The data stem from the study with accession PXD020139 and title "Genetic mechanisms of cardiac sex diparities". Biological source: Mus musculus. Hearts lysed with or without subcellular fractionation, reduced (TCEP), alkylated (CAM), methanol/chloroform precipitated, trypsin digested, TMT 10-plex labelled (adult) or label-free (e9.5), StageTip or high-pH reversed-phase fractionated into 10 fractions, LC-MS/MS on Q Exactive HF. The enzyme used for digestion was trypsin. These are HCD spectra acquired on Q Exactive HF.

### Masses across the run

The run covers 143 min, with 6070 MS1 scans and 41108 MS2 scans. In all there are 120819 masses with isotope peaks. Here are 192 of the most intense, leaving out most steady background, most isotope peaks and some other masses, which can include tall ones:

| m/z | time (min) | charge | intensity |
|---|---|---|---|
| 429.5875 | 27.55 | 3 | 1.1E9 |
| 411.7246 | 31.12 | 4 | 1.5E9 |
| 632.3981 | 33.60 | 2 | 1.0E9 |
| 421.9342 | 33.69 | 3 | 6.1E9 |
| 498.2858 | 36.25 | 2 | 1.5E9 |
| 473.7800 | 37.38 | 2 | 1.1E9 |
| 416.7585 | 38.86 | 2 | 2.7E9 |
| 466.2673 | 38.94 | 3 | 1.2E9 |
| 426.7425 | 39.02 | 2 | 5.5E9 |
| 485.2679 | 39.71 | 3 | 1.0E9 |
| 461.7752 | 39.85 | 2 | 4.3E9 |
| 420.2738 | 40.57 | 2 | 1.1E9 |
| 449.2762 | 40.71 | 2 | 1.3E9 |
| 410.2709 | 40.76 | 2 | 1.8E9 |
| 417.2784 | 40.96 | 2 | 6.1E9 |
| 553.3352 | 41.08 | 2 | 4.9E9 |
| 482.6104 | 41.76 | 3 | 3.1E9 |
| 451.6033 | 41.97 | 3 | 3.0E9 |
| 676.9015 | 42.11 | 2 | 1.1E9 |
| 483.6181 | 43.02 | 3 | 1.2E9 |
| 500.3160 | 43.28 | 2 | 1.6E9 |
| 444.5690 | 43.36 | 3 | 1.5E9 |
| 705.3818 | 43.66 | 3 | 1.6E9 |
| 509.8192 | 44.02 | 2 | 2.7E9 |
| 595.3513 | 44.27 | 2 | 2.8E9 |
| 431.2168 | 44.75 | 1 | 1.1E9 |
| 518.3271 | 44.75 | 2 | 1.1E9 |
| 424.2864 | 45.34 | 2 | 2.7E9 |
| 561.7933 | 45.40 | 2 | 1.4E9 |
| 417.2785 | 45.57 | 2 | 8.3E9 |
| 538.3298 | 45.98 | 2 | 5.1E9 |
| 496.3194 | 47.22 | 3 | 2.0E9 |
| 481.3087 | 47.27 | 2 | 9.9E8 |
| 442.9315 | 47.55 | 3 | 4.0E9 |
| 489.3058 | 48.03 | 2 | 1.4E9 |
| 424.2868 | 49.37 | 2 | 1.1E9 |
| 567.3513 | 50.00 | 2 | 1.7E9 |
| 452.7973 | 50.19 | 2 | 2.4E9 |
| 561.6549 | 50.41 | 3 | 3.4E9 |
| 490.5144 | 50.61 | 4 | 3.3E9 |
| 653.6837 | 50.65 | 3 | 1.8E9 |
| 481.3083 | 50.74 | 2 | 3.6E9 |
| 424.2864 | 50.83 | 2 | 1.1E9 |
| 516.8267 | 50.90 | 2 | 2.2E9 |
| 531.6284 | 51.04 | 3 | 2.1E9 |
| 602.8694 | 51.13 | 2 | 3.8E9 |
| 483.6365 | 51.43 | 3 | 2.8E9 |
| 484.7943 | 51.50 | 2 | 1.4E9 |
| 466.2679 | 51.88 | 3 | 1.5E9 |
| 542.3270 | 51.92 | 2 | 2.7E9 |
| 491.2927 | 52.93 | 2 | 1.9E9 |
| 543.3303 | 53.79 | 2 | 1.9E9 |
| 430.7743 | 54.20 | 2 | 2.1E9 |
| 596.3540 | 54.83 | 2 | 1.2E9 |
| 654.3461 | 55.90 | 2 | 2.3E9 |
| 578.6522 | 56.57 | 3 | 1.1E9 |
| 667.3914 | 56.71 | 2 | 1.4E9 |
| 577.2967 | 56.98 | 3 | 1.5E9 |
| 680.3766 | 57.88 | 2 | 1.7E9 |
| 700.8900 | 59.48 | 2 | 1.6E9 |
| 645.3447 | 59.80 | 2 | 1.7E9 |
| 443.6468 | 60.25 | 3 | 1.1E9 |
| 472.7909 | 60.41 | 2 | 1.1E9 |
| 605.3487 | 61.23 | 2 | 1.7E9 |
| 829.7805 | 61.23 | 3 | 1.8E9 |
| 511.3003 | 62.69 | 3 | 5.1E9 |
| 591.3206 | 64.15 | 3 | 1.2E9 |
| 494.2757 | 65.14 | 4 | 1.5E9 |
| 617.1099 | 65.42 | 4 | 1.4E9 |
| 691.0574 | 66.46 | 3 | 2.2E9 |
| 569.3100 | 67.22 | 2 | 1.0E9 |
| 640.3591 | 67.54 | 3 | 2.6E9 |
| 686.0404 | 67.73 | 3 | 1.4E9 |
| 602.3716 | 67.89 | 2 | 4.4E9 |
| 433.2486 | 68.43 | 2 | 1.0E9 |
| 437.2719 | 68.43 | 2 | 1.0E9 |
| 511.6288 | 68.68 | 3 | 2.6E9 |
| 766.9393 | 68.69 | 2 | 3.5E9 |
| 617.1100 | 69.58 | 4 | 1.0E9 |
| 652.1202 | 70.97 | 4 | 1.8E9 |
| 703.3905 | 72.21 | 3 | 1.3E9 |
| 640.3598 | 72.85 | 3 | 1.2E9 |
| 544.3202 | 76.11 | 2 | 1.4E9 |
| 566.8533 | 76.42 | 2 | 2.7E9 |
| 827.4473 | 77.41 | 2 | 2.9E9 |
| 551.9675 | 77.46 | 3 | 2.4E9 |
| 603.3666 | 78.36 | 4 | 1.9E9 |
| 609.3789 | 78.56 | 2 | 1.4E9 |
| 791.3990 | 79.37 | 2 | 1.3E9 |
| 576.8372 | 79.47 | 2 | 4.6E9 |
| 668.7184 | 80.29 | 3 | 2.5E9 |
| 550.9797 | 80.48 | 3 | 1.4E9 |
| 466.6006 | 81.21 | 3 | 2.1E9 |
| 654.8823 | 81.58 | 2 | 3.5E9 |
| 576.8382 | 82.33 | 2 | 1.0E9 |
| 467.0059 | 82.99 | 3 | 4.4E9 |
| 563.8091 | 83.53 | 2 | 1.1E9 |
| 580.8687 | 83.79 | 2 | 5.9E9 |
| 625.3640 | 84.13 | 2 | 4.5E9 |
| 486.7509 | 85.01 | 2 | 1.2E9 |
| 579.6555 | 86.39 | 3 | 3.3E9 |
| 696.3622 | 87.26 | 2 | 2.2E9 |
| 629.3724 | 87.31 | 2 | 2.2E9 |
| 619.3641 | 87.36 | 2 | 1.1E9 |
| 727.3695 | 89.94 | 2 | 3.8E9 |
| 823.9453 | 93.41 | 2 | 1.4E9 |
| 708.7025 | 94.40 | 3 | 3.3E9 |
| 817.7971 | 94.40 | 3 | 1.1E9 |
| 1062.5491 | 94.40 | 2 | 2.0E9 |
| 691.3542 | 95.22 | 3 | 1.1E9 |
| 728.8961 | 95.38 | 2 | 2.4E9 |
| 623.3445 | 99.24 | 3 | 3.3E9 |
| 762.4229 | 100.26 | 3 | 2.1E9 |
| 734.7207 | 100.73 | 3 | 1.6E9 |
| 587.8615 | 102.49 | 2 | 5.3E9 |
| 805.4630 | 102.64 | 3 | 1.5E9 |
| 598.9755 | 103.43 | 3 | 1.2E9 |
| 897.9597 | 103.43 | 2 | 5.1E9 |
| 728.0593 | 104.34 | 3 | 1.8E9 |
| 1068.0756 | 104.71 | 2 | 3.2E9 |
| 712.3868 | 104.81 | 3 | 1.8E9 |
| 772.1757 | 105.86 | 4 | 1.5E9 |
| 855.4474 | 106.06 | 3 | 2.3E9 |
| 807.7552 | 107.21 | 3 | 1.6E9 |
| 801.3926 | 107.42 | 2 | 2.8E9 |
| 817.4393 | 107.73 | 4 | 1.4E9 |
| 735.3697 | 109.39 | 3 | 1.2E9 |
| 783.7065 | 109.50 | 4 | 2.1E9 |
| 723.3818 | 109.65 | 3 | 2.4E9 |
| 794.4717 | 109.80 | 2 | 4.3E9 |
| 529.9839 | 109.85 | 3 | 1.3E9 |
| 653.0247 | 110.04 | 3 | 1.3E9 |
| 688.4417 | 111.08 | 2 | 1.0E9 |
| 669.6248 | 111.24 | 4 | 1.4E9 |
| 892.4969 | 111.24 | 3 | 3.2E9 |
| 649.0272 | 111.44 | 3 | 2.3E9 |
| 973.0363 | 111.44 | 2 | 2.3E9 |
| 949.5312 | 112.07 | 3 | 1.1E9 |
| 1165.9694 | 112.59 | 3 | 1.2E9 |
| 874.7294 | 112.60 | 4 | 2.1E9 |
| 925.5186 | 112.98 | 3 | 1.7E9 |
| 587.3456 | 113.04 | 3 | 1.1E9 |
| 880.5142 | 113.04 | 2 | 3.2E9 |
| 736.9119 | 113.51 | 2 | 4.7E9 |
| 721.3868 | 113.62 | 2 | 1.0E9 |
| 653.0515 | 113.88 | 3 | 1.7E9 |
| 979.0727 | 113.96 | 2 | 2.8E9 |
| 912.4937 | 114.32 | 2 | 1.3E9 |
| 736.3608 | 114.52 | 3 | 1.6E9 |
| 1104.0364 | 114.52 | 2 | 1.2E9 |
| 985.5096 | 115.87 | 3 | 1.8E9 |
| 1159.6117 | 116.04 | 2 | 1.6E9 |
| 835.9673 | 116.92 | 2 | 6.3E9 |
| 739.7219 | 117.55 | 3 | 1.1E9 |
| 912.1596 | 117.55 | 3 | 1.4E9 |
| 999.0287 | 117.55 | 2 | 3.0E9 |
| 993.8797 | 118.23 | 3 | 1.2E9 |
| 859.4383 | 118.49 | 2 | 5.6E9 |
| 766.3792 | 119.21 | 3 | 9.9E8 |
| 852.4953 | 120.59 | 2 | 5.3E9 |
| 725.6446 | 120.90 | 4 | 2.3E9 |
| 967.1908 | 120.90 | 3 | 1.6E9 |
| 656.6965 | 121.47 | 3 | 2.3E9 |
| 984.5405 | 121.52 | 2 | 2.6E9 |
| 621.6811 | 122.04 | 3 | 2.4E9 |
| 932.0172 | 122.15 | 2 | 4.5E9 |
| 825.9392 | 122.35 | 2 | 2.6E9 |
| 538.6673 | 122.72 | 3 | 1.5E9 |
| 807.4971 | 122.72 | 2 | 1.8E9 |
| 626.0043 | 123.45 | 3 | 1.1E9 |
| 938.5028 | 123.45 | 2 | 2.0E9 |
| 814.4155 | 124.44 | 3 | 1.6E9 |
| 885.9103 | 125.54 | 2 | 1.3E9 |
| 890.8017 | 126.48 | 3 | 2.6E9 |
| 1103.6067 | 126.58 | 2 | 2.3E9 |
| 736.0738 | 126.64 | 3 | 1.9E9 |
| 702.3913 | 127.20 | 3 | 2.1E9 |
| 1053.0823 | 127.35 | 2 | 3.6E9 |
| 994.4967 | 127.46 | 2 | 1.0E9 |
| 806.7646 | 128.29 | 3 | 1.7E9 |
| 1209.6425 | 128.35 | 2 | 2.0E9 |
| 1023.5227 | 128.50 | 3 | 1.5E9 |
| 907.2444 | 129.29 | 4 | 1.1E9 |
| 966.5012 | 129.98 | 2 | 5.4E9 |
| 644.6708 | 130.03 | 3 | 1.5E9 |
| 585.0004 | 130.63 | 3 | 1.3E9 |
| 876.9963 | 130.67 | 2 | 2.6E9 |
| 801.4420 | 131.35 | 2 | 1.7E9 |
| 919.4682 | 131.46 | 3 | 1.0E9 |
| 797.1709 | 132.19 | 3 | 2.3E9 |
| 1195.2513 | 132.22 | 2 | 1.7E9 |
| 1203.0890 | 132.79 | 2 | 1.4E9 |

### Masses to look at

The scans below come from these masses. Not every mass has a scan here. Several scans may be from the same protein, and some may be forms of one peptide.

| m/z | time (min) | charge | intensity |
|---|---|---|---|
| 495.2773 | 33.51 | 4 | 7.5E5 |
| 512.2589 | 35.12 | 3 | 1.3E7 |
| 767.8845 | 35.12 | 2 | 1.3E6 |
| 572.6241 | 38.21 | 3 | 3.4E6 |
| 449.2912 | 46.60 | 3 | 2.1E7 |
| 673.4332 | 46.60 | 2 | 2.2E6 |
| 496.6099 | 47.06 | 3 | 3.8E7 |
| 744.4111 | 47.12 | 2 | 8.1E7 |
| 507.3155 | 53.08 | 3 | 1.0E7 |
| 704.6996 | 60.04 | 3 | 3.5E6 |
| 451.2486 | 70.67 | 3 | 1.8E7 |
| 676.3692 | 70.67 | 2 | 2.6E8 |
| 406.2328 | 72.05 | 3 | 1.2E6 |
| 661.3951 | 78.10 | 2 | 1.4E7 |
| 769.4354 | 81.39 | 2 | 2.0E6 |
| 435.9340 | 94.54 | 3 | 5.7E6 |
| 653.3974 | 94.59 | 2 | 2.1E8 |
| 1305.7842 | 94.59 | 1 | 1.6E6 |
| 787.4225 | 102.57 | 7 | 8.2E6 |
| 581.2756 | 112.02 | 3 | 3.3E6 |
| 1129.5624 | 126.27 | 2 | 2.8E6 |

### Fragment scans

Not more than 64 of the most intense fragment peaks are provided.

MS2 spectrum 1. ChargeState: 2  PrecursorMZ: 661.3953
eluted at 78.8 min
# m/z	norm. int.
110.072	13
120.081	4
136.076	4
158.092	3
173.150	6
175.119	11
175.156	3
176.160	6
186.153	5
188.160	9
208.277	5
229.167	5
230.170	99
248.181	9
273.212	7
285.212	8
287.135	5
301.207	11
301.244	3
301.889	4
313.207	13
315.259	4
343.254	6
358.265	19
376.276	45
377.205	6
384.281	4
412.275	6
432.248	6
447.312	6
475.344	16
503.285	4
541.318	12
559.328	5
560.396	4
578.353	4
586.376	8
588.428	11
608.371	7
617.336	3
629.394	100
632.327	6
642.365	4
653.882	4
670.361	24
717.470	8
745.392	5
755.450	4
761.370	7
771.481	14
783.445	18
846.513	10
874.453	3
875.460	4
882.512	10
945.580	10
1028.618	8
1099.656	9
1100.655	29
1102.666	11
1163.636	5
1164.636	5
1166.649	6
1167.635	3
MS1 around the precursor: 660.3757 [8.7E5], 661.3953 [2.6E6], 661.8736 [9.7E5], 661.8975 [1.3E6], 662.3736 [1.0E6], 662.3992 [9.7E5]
Plausible peptides:
1) (tmt)-M(ox)VEEIVK(tmt) [90%]
Source protein: Fibrinogen gamma chain (Fgg, Q8VCM7)
Fragment annotation: [(230.170, "tag ion"), (358.265, "y_1-H2O"), (376.276, "y_1"), (377.205, "b_1"), (412.275, "b_2-CH4SO"), (475.344, "y_2"), (541.318, "b_3-CH4SO"), (588.428, "y_3"), (629.394, "precursor-CH4SO 2+"), (670.361, "b_4-CH4SO"), (717.470, "y_4"), (783.445, "b_5-CH4SO"), (846.513, "y_5"), (882.512, "b_6-CH4SO"), (945.580, "y_6")]

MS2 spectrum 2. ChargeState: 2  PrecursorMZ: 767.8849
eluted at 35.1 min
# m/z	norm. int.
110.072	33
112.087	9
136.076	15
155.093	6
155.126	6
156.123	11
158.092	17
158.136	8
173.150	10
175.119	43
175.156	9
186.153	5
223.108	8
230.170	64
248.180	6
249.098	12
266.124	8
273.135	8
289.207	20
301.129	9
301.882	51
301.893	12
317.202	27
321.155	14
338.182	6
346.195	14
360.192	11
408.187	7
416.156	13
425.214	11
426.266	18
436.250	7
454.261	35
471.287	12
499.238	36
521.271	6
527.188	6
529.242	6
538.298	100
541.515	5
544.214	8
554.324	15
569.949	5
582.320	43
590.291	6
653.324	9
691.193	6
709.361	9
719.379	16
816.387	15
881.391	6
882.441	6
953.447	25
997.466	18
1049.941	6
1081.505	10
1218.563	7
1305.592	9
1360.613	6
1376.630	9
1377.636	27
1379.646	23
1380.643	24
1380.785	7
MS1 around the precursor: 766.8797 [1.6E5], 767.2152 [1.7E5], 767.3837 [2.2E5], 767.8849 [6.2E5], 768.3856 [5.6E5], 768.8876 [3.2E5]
Plausible peptides:
1) (tmt)-SHQHYDLSYR [99%]
Source protein: Myomesin-1 (Myom1, Q62234)
Fragment annotation: [(110.072, "imm(H)"), (112.087, "imm(R-NH3)"), (136.076, "imm(Y)"), (158.092, "y_1-NH3"), (175.119, "y_1"), (230.170, "tag ion"), (266.124, "int. HQ"), (273.135, "int. HY-CO"), (289.207, "a_1"), (301.129, "int. HY"), (317.202, "b_1"), (321.155, "y_2-NH3"), (338.182, "y_2"), (408.187, "y_3-NH3"), (416.156, "int. HYD"), (425.214, "y_3"), (426.266, "a_2"), (436.250, "b_2-H2O"), (454.261, "b_2"), (499.238, "b_6 2+"), (521.271, "y_4-NH3"), (529.242, "int. HYDL"), (538.298, "y_4"), (544.214, "int. QHYD"), (554.324, "a_3"), (582.320, "b_3"), (590.291, "b_8-H2O 2+"), (653.324, "y_5"), (719.379, "b_4"), (816.387, "y_6"), (882.441, "b_5"), (953.447, "y_7"), (997.466, "b_6"), (1081.505, "y_8"), (1218.563, "y_9")]

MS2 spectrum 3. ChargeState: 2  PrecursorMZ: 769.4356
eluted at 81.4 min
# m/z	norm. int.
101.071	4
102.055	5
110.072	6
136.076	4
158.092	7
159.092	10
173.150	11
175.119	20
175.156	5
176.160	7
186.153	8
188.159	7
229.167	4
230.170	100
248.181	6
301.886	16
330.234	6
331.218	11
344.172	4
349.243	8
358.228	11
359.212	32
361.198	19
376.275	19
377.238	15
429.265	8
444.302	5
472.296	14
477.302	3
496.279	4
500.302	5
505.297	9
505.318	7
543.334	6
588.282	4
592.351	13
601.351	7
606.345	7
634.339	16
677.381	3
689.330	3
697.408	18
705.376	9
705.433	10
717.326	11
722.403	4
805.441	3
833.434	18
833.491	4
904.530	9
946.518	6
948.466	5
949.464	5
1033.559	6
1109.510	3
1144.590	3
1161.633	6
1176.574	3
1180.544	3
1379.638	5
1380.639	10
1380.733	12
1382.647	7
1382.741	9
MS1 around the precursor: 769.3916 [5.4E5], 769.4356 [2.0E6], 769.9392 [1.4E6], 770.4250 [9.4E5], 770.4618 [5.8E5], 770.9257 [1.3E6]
Plausible peptides:
1) (tmt)-FQEAQLSEK(tmt) [99%]
Source protein: Nuclear pore complex protein Nup155 (Nup155, Q99P88)
Fragment annotation: [(101.071, "imm(Q)"), (102.055, "imm(E)"), (230.170, "tag ion"), (349.243, "a_1"), (376.275, "y_1"), (377.238, "b_1"), (477.302, "a_2"), (505.297, "b_2"), (505.318, "y_2"), (592.351, "y_3"), (606.345, "a_3"), (634.339, "b_3"), (677.381, "a_4"), (705.376, "b_4"), (705.433, "y_4"), (805.441, "a_5"), (833.434, "b_5"), (833.491, "y_5"), (904.530, "y_6"), (946.518, "b_6"), (1033.559, "b_7"), (1144.590, "b_8-H2O"), (1161.633, "y_8")]

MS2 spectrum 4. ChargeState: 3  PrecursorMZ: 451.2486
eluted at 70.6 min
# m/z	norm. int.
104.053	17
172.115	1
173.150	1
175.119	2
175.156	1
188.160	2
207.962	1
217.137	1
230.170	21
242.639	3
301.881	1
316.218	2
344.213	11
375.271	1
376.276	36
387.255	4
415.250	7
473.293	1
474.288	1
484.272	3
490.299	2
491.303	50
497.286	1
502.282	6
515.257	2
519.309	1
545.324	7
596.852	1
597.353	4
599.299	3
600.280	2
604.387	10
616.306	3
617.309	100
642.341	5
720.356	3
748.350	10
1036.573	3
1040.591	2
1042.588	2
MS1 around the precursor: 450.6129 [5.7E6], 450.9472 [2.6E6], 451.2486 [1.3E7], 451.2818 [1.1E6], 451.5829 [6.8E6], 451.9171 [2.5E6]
Plausible peptides:
1) (tmt)-NASDMIDK(tmt) [99%]
Source protein: ATP synthase F(1) complex subunit gamma, mitochondrial (Atp5f1c, Q91VR2)
Fragment annotation: [(104.053, "imm(M)"), (230.170, "tag ion"), (316.218, "a_1"), (344.213, "b_1"), (376.276, "y_1"), (387.255, "a_2"), (415.250, "b_2"), (473.293, "y_2-H2O"), (474.288, "a_3"), (484.272, "b_3-H2O"), (491.303, "y_2"), (502.282, "b_3"), (599.299, "b_4-H2O"), (600.280, "b_4-NH3"), (604.387, "y_3"), (617.309, "b_4"), (720.356, "a_5"), (748.350, "b_5")]

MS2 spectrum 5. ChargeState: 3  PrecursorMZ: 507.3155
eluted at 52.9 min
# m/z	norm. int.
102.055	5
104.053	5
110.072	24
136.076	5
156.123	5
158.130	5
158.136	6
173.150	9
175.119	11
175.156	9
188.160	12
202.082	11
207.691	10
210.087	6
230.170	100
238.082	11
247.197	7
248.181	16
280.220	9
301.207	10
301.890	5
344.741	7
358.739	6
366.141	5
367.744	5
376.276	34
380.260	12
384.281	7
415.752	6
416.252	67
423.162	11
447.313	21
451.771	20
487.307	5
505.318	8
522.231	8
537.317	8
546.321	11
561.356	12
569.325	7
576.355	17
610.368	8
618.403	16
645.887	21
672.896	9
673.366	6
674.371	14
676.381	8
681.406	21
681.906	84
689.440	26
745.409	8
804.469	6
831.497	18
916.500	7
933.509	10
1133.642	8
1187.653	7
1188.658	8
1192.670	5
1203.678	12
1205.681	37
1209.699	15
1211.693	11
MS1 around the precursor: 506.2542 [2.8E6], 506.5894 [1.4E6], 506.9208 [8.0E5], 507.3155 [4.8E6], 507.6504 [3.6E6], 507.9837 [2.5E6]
Plausible peptides:
1) (tmt)-K(tmt)EDLAEK(tmt) [80%]
2) (tmt)-EK(tmt)DLAEK(tmt) [5%]
3) (tmt)-EK(tmt)DIEAK(tmt) [5%]
Source protein: GTPase IMAP family member 3 (Gimap3, Q99MI6), if the peptide is right
Fragment annotation (top candidate): [(102.055, "imm(E)"), (230.170, "tag ion"), (358.739, "b_2 2+"), (376.276, "y_1"), (416.252, "b_3 2+"), (487.307, "y_2-H2O"), (505.318, "y_2"), (576.355, "y_3"), (689.440, "y_4"), (804.469, "y_5"), (831.497, "b_3"), (933.509, "y_6")]

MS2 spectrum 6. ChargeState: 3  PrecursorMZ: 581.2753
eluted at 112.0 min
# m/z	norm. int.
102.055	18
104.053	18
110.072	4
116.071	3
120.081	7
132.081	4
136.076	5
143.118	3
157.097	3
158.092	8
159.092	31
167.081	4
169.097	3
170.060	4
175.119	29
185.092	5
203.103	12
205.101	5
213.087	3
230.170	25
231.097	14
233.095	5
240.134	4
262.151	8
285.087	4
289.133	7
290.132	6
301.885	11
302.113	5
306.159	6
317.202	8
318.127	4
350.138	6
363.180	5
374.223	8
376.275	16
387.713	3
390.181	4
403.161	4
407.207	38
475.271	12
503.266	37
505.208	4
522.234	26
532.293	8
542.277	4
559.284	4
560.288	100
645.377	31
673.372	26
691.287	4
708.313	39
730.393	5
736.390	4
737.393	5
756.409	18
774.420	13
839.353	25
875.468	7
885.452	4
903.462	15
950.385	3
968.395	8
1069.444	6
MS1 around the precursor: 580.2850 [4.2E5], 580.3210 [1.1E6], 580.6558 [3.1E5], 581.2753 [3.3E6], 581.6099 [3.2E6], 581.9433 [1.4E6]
Plausible peptides:
1) (tmt)-SGEGITEMWDTMR [99%]
Source protein: Methylmalonic aciduria type A homolog, mitochondrial (Mmaa, Q8C7H1)
Fragment annotation: [(102.055, "imm(E)"), (104.053, "imm(M)"), (158.092, "y_1-NH3"), (159.092, "imm(W)"), (175.119, "y_1"), (203.103, "int. TE-CO"), (205.101, "int. TM-CO"), (213.087, "int. TE-H2O"), (230.170, "tag ion"), (231.097, "int. TE"), (233.095, "int. TM"), (289.133, "y_2-NH3"), (290.132, "int. MW-CO"), (302.113, "int. WD"), (306.159, "y_2"), (317.202, "b_1"), (318.127, "int. MW"), (374.223, "b_2"), (390.181, "y_3-NH3"), (403.161, "int. WDT"), (407.207, "y_3"), (475.271, "a_3"), (503.266, "b_3"), (505.208, "y_4-NH3"), (522.234, "y_4"), (532.293, "a_4"), (542.277, "b_4-H2O"), (560.288, "b_4"), (645.377, "a_5"), (673.372, "b_5"), (691.287, "y_5-NH3"), (708.313, "y_5"), (756.409, "b_6-H2O"), (774.420, "b_6"), (839.353, "y_6"), (875.468, "a_7"), (885.452, "b_7-H2O"), (903.462, "b_7"), (950.385, "y_7-H2O"), (968.395, "y_7"), (1069.444, "y_8")]

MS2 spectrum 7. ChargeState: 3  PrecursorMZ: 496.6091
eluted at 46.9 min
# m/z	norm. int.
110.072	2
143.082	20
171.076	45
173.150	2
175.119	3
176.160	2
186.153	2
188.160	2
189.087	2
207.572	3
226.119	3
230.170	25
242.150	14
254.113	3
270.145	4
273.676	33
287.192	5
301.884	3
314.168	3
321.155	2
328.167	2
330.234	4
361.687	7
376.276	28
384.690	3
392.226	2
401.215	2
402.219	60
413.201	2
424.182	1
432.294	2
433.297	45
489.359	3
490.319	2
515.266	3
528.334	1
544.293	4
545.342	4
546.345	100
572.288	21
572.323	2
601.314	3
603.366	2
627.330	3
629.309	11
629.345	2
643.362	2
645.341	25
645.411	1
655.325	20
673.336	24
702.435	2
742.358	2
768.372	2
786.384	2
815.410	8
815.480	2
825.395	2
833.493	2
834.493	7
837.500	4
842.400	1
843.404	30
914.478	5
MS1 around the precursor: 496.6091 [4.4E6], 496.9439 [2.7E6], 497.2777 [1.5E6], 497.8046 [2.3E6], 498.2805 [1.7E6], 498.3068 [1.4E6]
Plausible peptides:
1) (tmt)-GDP(ox)GTP(ox)GVP(ox)GK(tmt) [90%]
Source protein: Collagen alpha-1(IV) chain (Col4a1, P02463)
Fragment annotation: [(143.082, "int. P(ox)G-CO"), (171.076, "int. P(ox)G"), (230.170, "tag ion"), (270.145, "int. P(ox)GV"), (273.676, "y_3 2+"), (287.192, "b_1"), (376.276, "y_1"), (401.215, "y_10 3+"), (402.219, "b_2"), (433.297, "y_2"), (515.266, "b_3"), (528.334, "y_3-H2O"), (544.293, "a_4"), (546.345, "y_3"), (572.288, "b_4"), (601.314, "y_10 2+"), (645.341, "a_5"), (645.411, "y_4"), (655.325, "b_5-H2O"), (673.336, "b_5"), (702.435, "y_5"), (768.372, "b_6-H2O"), (786.384, "b_6"), (815.410, "a_7"), (815.480, "y_6"), (825.395, "b_7-H2O"), (843.404, "b_7")]

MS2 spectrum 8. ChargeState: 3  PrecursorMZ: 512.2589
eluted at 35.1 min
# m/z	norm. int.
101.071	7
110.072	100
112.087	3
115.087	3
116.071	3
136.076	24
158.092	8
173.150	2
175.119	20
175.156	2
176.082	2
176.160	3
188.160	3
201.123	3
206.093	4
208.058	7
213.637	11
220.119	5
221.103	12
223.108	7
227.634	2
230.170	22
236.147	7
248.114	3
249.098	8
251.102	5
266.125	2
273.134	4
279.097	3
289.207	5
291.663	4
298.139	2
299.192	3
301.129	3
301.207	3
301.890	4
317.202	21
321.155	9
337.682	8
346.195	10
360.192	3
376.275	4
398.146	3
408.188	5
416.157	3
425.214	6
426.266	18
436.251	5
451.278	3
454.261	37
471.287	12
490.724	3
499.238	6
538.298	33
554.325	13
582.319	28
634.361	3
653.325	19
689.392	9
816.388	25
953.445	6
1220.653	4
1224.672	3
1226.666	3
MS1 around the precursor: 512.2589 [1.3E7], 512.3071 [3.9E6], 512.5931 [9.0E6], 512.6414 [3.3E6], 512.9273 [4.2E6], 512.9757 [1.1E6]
Same neutral mass as scan 2, in a different charge state and at about the same time. The peaks in common include that scan's b_3, b_6 2+, y_1, y_3, y_4, y_5, y_6 and y_7.
Plausible peptides:
1) (tmt)-SHQHYDLSYR [99%]
Source protein: Myomesin-1 (Myom1, Q62234)
Fragment annotation: [(101.071, "imm(Q)"), (110.072, "imm(H)"), (112.087, "imm(R-NH3)"), (136.076, "imm(Y)"), (158.092, "y_1-NH3"), (175.119, "y_1"), (201.123, "int. LS"), (223.108, "int. SY-CO"), (227.634, "b_2 2+"), (230.170, "tag ion"), (251.102, "int. SY"), (266.125, "int. HQ"), (273.134, "int. HY-CO"), (279.097, "int. YD"), (289.207, "a_1"), (291.663, "b_3 2+"), (301.129, "int. HY"), (317.202, "b_1"), (321.155, "y_2-NH3"), (360.192, "b_4 2+"), (408.188, "y_3-NH3"), (416.157, "int. HYD"), (425.214, "y_3"), (426.266, "a_2"), (436.251, "b_2-H2O"), (454.261, "b_2"), (490.724, "b_6-NH3 2+"), (499.238, "b_6 2+"), (538.298, "y_4"), (554.325, "a_3"), (582.319, "b_3"), (653.325, "y_5"), (816.388, "y_6"), (953.445, "y_7")]

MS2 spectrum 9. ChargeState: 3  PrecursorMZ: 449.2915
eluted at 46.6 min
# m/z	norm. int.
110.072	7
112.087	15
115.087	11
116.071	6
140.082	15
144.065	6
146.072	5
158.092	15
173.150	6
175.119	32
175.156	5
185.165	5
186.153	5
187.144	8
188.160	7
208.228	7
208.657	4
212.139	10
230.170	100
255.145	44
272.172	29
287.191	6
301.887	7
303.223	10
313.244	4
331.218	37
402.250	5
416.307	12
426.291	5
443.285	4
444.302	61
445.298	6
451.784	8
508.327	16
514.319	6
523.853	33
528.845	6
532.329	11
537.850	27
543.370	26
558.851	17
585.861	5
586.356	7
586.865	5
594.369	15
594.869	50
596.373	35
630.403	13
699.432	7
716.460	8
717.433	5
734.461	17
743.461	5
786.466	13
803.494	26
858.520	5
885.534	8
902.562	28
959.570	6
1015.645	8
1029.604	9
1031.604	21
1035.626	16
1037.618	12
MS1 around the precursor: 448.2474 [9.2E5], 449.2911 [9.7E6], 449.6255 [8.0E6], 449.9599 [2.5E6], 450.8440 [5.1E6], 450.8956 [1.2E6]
Plausible peptides:
1) (tmt)-TIVSSK(tmt)PR [99%]
Source protein: NADH dehydrogenase [ubiquinone] 1 beta subcomplex subunit 6 (Ndufb6, Q3UIU2)
Fragment annotation: [(112.087, "imm(R-NH3)"), (158.092, "y_1-NH3"), (175.119, "y_1"), (230.170, "tag ion"), (255.145, "y_2-NH3"), (272.172, "y_2"), (303.223, "a_1"), (331.218, "b_1"), (402.250, "y_5 2+"), (416.307, "a_2"), (426.291, "b_2-H2O"), (443.285, "precursor-H2O 3+"), (444.302, "b_2"), (445.298, "int. SK(tmt)"), (451.784, "y_6 2+"), (508.327, "y_7 2+"), (514.319, "int. SSK(tmt)-H2O"), (528.845, "b_6-H2O 2+"), (532.329, "int. SSK(tmt)"), (537.850, "b_6 2+"), (543.370, "b_3"), (630.403, "b_4"), (716.460, "y_4"), (717.433, "b_5"), (786.466, "y_5-NH3"), (803.494, "y_5"), (885.534, "y_6-NH3"), (902.562, "y_6"), (1015.645, "y_7")]

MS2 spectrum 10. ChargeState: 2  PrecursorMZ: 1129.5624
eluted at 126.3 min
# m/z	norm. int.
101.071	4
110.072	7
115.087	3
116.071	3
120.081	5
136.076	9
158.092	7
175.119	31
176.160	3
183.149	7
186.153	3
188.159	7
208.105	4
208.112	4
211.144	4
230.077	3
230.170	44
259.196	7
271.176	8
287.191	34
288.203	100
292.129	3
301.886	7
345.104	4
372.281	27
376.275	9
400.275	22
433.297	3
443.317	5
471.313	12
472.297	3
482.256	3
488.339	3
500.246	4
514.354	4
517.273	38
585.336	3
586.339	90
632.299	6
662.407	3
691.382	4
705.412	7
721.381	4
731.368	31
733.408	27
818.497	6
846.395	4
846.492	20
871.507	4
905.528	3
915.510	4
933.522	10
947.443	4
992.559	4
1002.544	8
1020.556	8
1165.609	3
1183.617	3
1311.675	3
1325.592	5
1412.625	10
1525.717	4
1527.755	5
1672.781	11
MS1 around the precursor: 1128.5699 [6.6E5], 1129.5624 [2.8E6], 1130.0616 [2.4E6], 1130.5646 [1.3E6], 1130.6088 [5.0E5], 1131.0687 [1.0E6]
Plausible peptides:
1) (tmt)-GIADFLSSYQTDVDNDLR [99%]
Source protein: Fibrinogen gamma chain (Fgg, Q8VCM7)
Fragment annotation: [(101.071, "imm(Q)"), (120.081, "imm(F)"), (136.076, "imm(Y)"), (158.092, "y_1-NH3"), (175.119, "y_1"), (230.077, "int. DN"), (230.170, "tag ion"), (259.196, "a_1"), (271.176, "y_2-NH3"), (287.191, "b_1"), (288.203, "y_2"), (292.129, "int. YQ"), (345.104, "int. DND"), (372.281, "a_2"), (400.275, "b_2"), (443.317, "a_3"), (471.313, "b_3"), (500.246, "y_4-NH3"), (517.273, "y_4"), (586.339, "b_4"), (632.299, "y_5"), (705.412, "a_5"), (731.368, "y_6"), (733.408, "b_5"), (818.497, "a_6"), (846.395, "y_7"), (846.492, "b_6"), (905.528, "a_7"), (915.510, "b_7-H2O"), (933.522, "b_7"), (947.443, "y_8"), (992.559, "a_8"), (1002.544, "b_8-H2O"), (1020.556, "b_8"), (1165.609, "b_9-H2O"), (1183.617, "b_9"), (1311.675, "b_10"), (1325.592, "y_11"), (1412.625, "y_12"), (1525.717, "y_13"), (1527.755, "b_12"), (1672.781, "y_14")]

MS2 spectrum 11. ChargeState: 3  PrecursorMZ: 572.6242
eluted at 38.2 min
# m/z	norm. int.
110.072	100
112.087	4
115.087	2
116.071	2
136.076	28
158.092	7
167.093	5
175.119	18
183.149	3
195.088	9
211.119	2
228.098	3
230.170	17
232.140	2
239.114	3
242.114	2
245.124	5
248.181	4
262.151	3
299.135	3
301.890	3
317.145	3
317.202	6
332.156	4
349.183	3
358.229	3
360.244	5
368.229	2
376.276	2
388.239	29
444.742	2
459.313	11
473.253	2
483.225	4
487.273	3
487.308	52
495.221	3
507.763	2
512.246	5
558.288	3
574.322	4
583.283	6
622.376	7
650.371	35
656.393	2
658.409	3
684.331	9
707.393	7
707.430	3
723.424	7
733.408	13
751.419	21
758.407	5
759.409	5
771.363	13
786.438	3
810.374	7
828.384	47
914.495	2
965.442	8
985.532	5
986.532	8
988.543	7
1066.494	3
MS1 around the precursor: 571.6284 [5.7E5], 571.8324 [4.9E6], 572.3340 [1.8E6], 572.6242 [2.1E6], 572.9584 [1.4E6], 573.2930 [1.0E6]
Plausible peptides:
1) (tmt)-SAVYTHGSTAYSSR [99%]
Source protein: Myomesin-1 (Myom1, Q62234)
Fragment annotation: [(110.072, "imm(H)"), (112.087, "imm(R-NH3)"), (136.076, "imm(Y)"), (158.092, "y_1-NH3"), (167.093, "int. HG-CO"), (175.119, "y_1"), (195.088, "int. HG"), (211.119, "int. TH-CO"), (230.170, "tag ion"), (239.114, "int. TH"), (245.124, "y_2-NH3"), (262.151, "y_2"), (317.145, "int. GSTA"), (317.202, "b_1"), (332.156, "y_3-NH3"), (349.183, "y_3"), (360.244, "a_2"), (388.239, "b_2"), (444.742, "b_6 2+"), (459.313, "a_3"), (473.253, "b_7 2+"), (483.225, "y_9 2+"), (487.308, "b_3"), (495.221, "y_4-NH3"), (507.763, "b_8-H2O 2+"), (512.246, "y_4"), (558.288, "b_9-H2O 2+"), (583.283, "y_5"), (622.376, "a_4"), (650.371, "b_4"), (684.331, "y_6"), (723.424, "a_5"), (733.408, "b_5-H2O"), (751.419, "b_5"), (771.363, "y_7"), (810.374, "y_8-H2O"), (828.384, "y_8"), (965.442, "y_9"), (1066.494, "y_10")]

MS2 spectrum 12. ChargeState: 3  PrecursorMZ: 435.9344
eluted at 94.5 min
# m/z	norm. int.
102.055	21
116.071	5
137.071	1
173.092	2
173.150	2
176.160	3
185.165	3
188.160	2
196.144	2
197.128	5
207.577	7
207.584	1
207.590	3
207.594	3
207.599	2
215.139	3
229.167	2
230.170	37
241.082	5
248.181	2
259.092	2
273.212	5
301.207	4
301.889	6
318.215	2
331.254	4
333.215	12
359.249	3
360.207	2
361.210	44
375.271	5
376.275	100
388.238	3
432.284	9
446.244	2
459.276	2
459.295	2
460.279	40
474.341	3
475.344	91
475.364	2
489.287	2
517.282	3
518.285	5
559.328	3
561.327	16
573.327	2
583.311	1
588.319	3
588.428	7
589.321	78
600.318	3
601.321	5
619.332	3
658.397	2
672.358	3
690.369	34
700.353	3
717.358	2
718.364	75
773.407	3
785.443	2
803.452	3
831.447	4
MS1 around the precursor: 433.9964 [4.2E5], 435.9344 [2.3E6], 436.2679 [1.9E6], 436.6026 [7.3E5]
Relative to scan 1, this peptide measures about 15.99 Da lighter. Recurring here: that scan's y_1, y_2 and y_3. Shifted by that mass: that scan's b_1 to 361.210.
Plausible peptides:
1) (tmt)-MVEEIVK(tmt) [99%]
Source protein: Fibrinogen gamma chain (Fgg, Q8VCM7)
Fragment annotation: [(102.055, "imm(E)"), (230.170, "tag ion"), (241.082, "int. EE-H2O"), (259.092, "int. EE"), (333.215, "a_1"), (359.249, "y_1-NH3"), (361.210, "b_1"), (376.275, "y_1"), (432.284, "a_2"), (460.279, "b_2"), (475.344, "y_2"), (561.327, "a_3"), (588.428, "y_3"), (589.321, "b_3"), (690.369, "a_4"), (700.353, "b_4-H2O"), (718.364, "b_4"), (803.452, "a_5"), (831.447, "b_5")]

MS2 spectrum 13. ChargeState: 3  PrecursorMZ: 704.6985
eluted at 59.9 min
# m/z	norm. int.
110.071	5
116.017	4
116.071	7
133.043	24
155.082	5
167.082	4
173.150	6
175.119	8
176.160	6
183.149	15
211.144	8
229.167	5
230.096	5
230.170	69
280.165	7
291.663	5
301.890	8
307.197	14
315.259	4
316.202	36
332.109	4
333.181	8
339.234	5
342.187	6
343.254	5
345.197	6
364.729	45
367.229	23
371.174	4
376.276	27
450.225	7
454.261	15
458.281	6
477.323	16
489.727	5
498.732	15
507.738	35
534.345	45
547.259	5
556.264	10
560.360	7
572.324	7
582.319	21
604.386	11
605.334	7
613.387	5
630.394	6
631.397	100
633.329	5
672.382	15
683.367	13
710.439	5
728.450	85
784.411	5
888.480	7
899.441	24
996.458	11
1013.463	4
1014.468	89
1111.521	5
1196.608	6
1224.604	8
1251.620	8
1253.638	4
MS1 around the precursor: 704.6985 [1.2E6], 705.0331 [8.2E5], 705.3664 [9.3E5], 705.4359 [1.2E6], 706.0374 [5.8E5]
Plausible peptides:
1) (tmt)-HSQTTDDPLC(cam)PPGTK(tmt) [99%]
Source protein: Collagen alpha-1(IV) chain (Col4a1, P02463)
Fragment annotation: [(110.071, "imm(H)"), (133.043, "imm(C(cam))"), (155.082, "int. PG"), (183.149, "int. PL-CO"), (211.144, "int. PL"), (230.170, "tag ion"), (291.663, "b_3 2+"), (307.197, "y_4-H2O 2+"), (316.202, "y_4 2+"), (332.109, "int. TDD"), (333.181, "b_4-H2O 2+"), (339.234, "a_1"), (342.187, "b_4 2+"), (364.729, "y_5 2+"), (367.229, "b_1"), (371.174, "int. PLC(cam)"), (376.276, "y_1"), (450.225, "b_6 2+"), (454.261, "b_2"), (477.323, "y_2"), (498.732, "b_7-H2O 2+"), (507.738, "b_7 2+"), (534.345, "y_3"), (547.259, "b_8-H2O 2+"), (556.264, "b_8 2+"), (582.319, "b_3"), (613.387, "y_4-H2O"), (631.397, "y_4"), (683.367, "b_4"), (710.439, "y_5-H2O"), (728.450, "y_5"), (784.411, "b_5"), (888.480, "y_6"), (899.441, "b_6"), (996.458, "b_7-H2O"), (1014.468, "b_7"), (1111.521, "b_8"), (1196.608, "y_9-NH3"), (1224.604, "b_9")]

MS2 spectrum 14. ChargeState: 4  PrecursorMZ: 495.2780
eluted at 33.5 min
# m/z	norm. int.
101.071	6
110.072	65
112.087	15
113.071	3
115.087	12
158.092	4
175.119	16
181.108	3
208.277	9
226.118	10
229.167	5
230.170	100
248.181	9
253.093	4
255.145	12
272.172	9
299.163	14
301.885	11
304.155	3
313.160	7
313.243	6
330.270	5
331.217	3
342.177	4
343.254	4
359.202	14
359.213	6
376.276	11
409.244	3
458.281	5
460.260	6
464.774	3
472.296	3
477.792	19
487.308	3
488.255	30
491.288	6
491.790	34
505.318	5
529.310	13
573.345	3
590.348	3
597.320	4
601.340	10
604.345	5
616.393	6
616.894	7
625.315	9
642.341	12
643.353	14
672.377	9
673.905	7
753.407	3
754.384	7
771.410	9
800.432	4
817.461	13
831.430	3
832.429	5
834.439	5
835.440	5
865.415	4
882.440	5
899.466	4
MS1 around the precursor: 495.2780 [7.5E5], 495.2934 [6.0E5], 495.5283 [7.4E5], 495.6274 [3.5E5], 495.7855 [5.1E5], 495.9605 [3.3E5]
Plausible peptides:
1) (tmt)-EEHK(tmt)PQQNGISPR [99%]
Source protein: Ubiquitin carboxyl-terminal hydrolase 13 (Usp13, Q5BKP2)
Fragment annotation: [(101.071, "imm(Q)"), (110.072, "imm(H)"), (112.087, "imm(R-NH3)"), (158.092, "y_1-NH3"), (175.119, "y_1"), (226.118, "int. PQ"), (230.170, "tag ion"), (255.145, "y_2-NH3"), (272.172, "y_2"), (304.155, "b_3-H2O 2+"), (313.160, "b_3 2+"), (331.217, "a_1"), (342.177, "y_3-NH3"), (359.202, "y_3"), (359.213, "b_1"), (460.260, "a_2"), (488.255, "b_2"), (491.790, "b_4 2+"), (529.310, "y_5"), (597.320, "a_3"), (604.345, "b_6 2+"), (625.315, "b_3"), (643.353, "y_6"), (753.407, "y_7-H2O"), (754.384, "y_7-NH3"), (771.410, "y_7"), (882.440, "y_8-NH3"), (899.466, "y_8")]

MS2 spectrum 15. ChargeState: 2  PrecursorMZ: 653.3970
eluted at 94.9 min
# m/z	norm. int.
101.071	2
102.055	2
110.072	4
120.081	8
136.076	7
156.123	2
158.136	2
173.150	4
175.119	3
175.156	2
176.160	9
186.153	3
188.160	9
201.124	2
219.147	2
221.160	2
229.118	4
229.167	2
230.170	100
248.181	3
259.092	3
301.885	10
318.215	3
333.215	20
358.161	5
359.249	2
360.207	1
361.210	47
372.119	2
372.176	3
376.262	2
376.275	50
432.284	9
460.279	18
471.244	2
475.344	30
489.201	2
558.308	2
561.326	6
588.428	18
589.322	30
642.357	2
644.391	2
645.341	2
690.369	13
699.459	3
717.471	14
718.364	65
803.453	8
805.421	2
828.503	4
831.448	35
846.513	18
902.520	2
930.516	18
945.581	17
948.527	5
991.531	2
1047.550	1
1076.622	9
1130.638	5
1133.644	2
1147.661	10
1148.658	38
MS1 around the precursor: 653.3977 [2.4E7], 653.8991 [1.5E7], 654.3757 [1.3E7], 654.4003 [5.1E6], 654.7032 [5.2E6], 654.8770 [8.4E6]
Same neutral mass as scan 12, at another charge and at about the same time. The peaks in common include scan 12's b_1, b_2, b_3, b_4, b_5, y_1, y_2 and y_3.
Plausible peptides:
1) (tmt)-MVEEIVK(tmt) [99%]
Source protein: Fibrinogen gamma chain (Fgg, Q8VCM7)
Fragment annotation: [(102.055, "imm(E)"), (201.124, "int. VE-CO"), (229.118, "int. VE"), (230.170, "tag ion"), (259.092, "int. EE"), (333.215, "a_1"), (358.161, "int. VEE"), (359.249, "y_1-NH3"), (361.210, "b_1"), (372.176, "int. EEI"), (376.275, "y_1"), (432.284, "a_2"), (460.279, "b_2"), (471.244, "int. VEEI"), (475.344, "y_2"), (561.326, "a_3"), (588.428, "y_3"), (589.322, "b_3"), (644.391, "precursor-H2O 2+"), (690.369, "a_4"), (699.459, "y_4-H2O"), (717.471, "y_4"), (718.364, "b_4"), (803.453, "a_5"), (828.503, "y_5-H2O"), (831.448, "b_5"), (846.513, "y_5"), (902.520, "a_6"), (930.516, "b_6"), (945.581, "y_6")]

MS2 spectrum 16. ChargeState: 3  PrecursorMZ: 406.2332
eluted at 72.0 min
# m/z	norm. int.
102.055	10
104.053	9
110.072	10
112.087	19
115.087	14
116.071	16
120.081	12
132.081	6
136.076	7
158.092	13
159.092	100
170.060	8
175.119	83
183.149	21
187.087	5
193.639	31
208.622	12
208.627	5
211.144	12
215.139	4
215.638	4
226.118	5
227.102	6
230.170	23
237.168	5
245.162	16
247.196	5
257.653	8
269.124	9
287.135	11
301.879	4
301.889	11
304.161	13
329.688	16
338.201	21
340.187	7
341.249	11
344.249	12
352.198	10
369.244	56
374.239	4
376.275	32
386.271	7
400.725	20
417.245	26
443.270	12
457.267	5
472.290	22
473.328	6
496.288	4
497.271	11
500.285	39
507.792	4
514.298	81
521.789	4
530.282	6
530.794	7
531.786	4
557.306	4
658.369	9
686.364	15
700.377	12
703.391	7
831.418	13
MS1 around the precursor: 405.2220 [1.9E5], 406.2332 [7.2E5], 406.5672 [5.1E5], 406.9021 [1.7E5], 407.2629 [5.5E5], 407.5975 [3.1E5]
Plausible peptides:
1) (tmt)-RMWPLER [99%]
Source protein: NADH dehydrogenase [ubiquinone] 1 beta subcomplex subunit 6 (Ndufb6, Q3UIU2)
Fragment annotation: [(102.055, "imm(E)"), (104.053, "imm(M)"), (112.087, "imm(R-NH3)"), (158.092, "y_1-NH3"), (159.092, "imm(W)"), (175.119, "y_1"), (183.149, "int. PL-CO"), (193.639, "b_1 2+"), (211.144, "int. PL"), (230.170, "tag ion"), (257.653, "y_4 2+"), (287.135, "y_2-NH3"), (304.161, "y_2"), (340.187, "int. PLE"), (352.198, "b_3 2+"), (386.271, "b_1"), (400.725, "b_4 2+"), (417.245, "y_3"), (457.267, "b_5 2+"), (496.288, "y_4-H2O"), (497.271, "y_4-NH3"), (500.285, "b_2-NH3"), (514.298, "y_4"), (521.789, "b_6 2+"), (686.364, "b_3-NH3"), (700.377, "y_5"), (703.391, "b_3"), (831.418, "y_6")]

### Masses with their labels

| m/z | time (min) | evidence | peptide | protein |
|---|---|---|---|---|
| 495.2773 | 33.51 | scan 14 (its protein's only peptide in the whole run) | (tmt)-EEHK(tmt)PQQNGISPR | Usp13 (rests on one peptide) |
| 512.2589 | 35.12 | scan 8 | (tmt)-SHQHYDLSYR | Myom1 |
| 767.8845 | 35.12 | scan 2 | (tmt)-SHQHYDLSYR | Myom1 |
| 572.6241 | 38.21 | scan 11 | (tmt)-SAVYTHGSTAYSSR | Myom1 |
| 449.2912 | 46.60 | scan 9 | (tmt)-TIVSSK(tmt)PR | Ndufb6 |
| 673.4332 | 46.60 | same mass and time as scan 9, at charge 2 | (tmt)-TIVSSK(tmt)PR | Ndufb6 |
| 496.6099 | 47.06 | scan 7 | (tmt)-GDP(ox)GTP(ox)GVP(ox)GK(tmt) | Col4a1 |
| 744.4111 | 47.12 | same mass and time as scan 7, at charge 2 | (tmt)-GDP(ox)GTP(ox)GVP(ox)GK(tmt) | Col4a1 |
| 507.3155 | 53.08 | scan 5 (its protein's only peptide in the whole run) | (tmt)-K(tmt)EDLAEK(tmt) (uncertain) | Gimap3, if the peptide is right (rests on one peptide) |
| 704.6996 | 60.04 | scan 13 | (tmt)-HSQTTDDPLC(cam)PPGTK(tmt) | Col4a1 |
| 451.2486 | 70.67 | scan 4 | (tmt)-NASDMIDK(tmt) | Atp5f1c |
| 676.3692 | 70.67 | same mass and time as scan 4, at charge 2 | (tmt)-NASDMIDK(tmt) | Atp5f1c |
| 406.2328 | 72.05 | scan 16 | (tmt)-RMWPLER | Ndufb6 |
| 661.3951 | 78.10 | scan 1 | (tmt)-M(ox)VEEIVK(tmt) | Fgg |
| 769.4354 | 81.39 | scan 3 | (tmt)-FQEAQLSEK(tmt) | Nup155 |
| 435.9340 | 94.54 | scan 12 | (tmt)-MVEEIVK(tmt) | Fgg |
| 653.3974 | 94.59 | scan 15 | (tmt)-MVEEIVK(tmt) | Fgg |
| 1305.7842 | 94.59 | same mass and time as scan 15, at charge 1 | (tmt)-MVEEIVK(tmt) | Fgg |
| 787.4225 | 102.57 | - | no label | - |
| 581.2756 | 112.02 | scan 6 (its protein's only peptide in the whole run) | (tmt)-SGEGITEMWDTMR | Mmaa (rests on one peptide) |
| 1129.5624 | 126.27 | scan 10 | (tmt)-GIADFLSSYQTDVDNDLR | Fgg |

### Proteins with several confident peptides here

- Scans 1, 10, 12 and 15: 2 peptides of Fibrinogen gamma chain (Fgg, Q8VCM7). These scans cover residues 49-66 and 114-120 of its 436 residues.
- Scans 2, 8 and 11: 2 peptides of Myomesin-1 (Myom1, Q62234). These scans cover residues 9-18 and 36-49 of its 1667 residues.
- Scans 7 and 13: 2 peptides of Collagen alpha-1(IV) chain (Col4a1, P02463). These scans cover residues 969-979 and 1451-1465 of its 1669 residues.
- Scans 9 and 16: 2 peptides of NADH dehydrogenase [ubiquinone] 1 beta subcomplex subunit 6 (Ndufb6, Q3UIU2). These scans cover residues 39-45 and 96-103 of its 128 residues.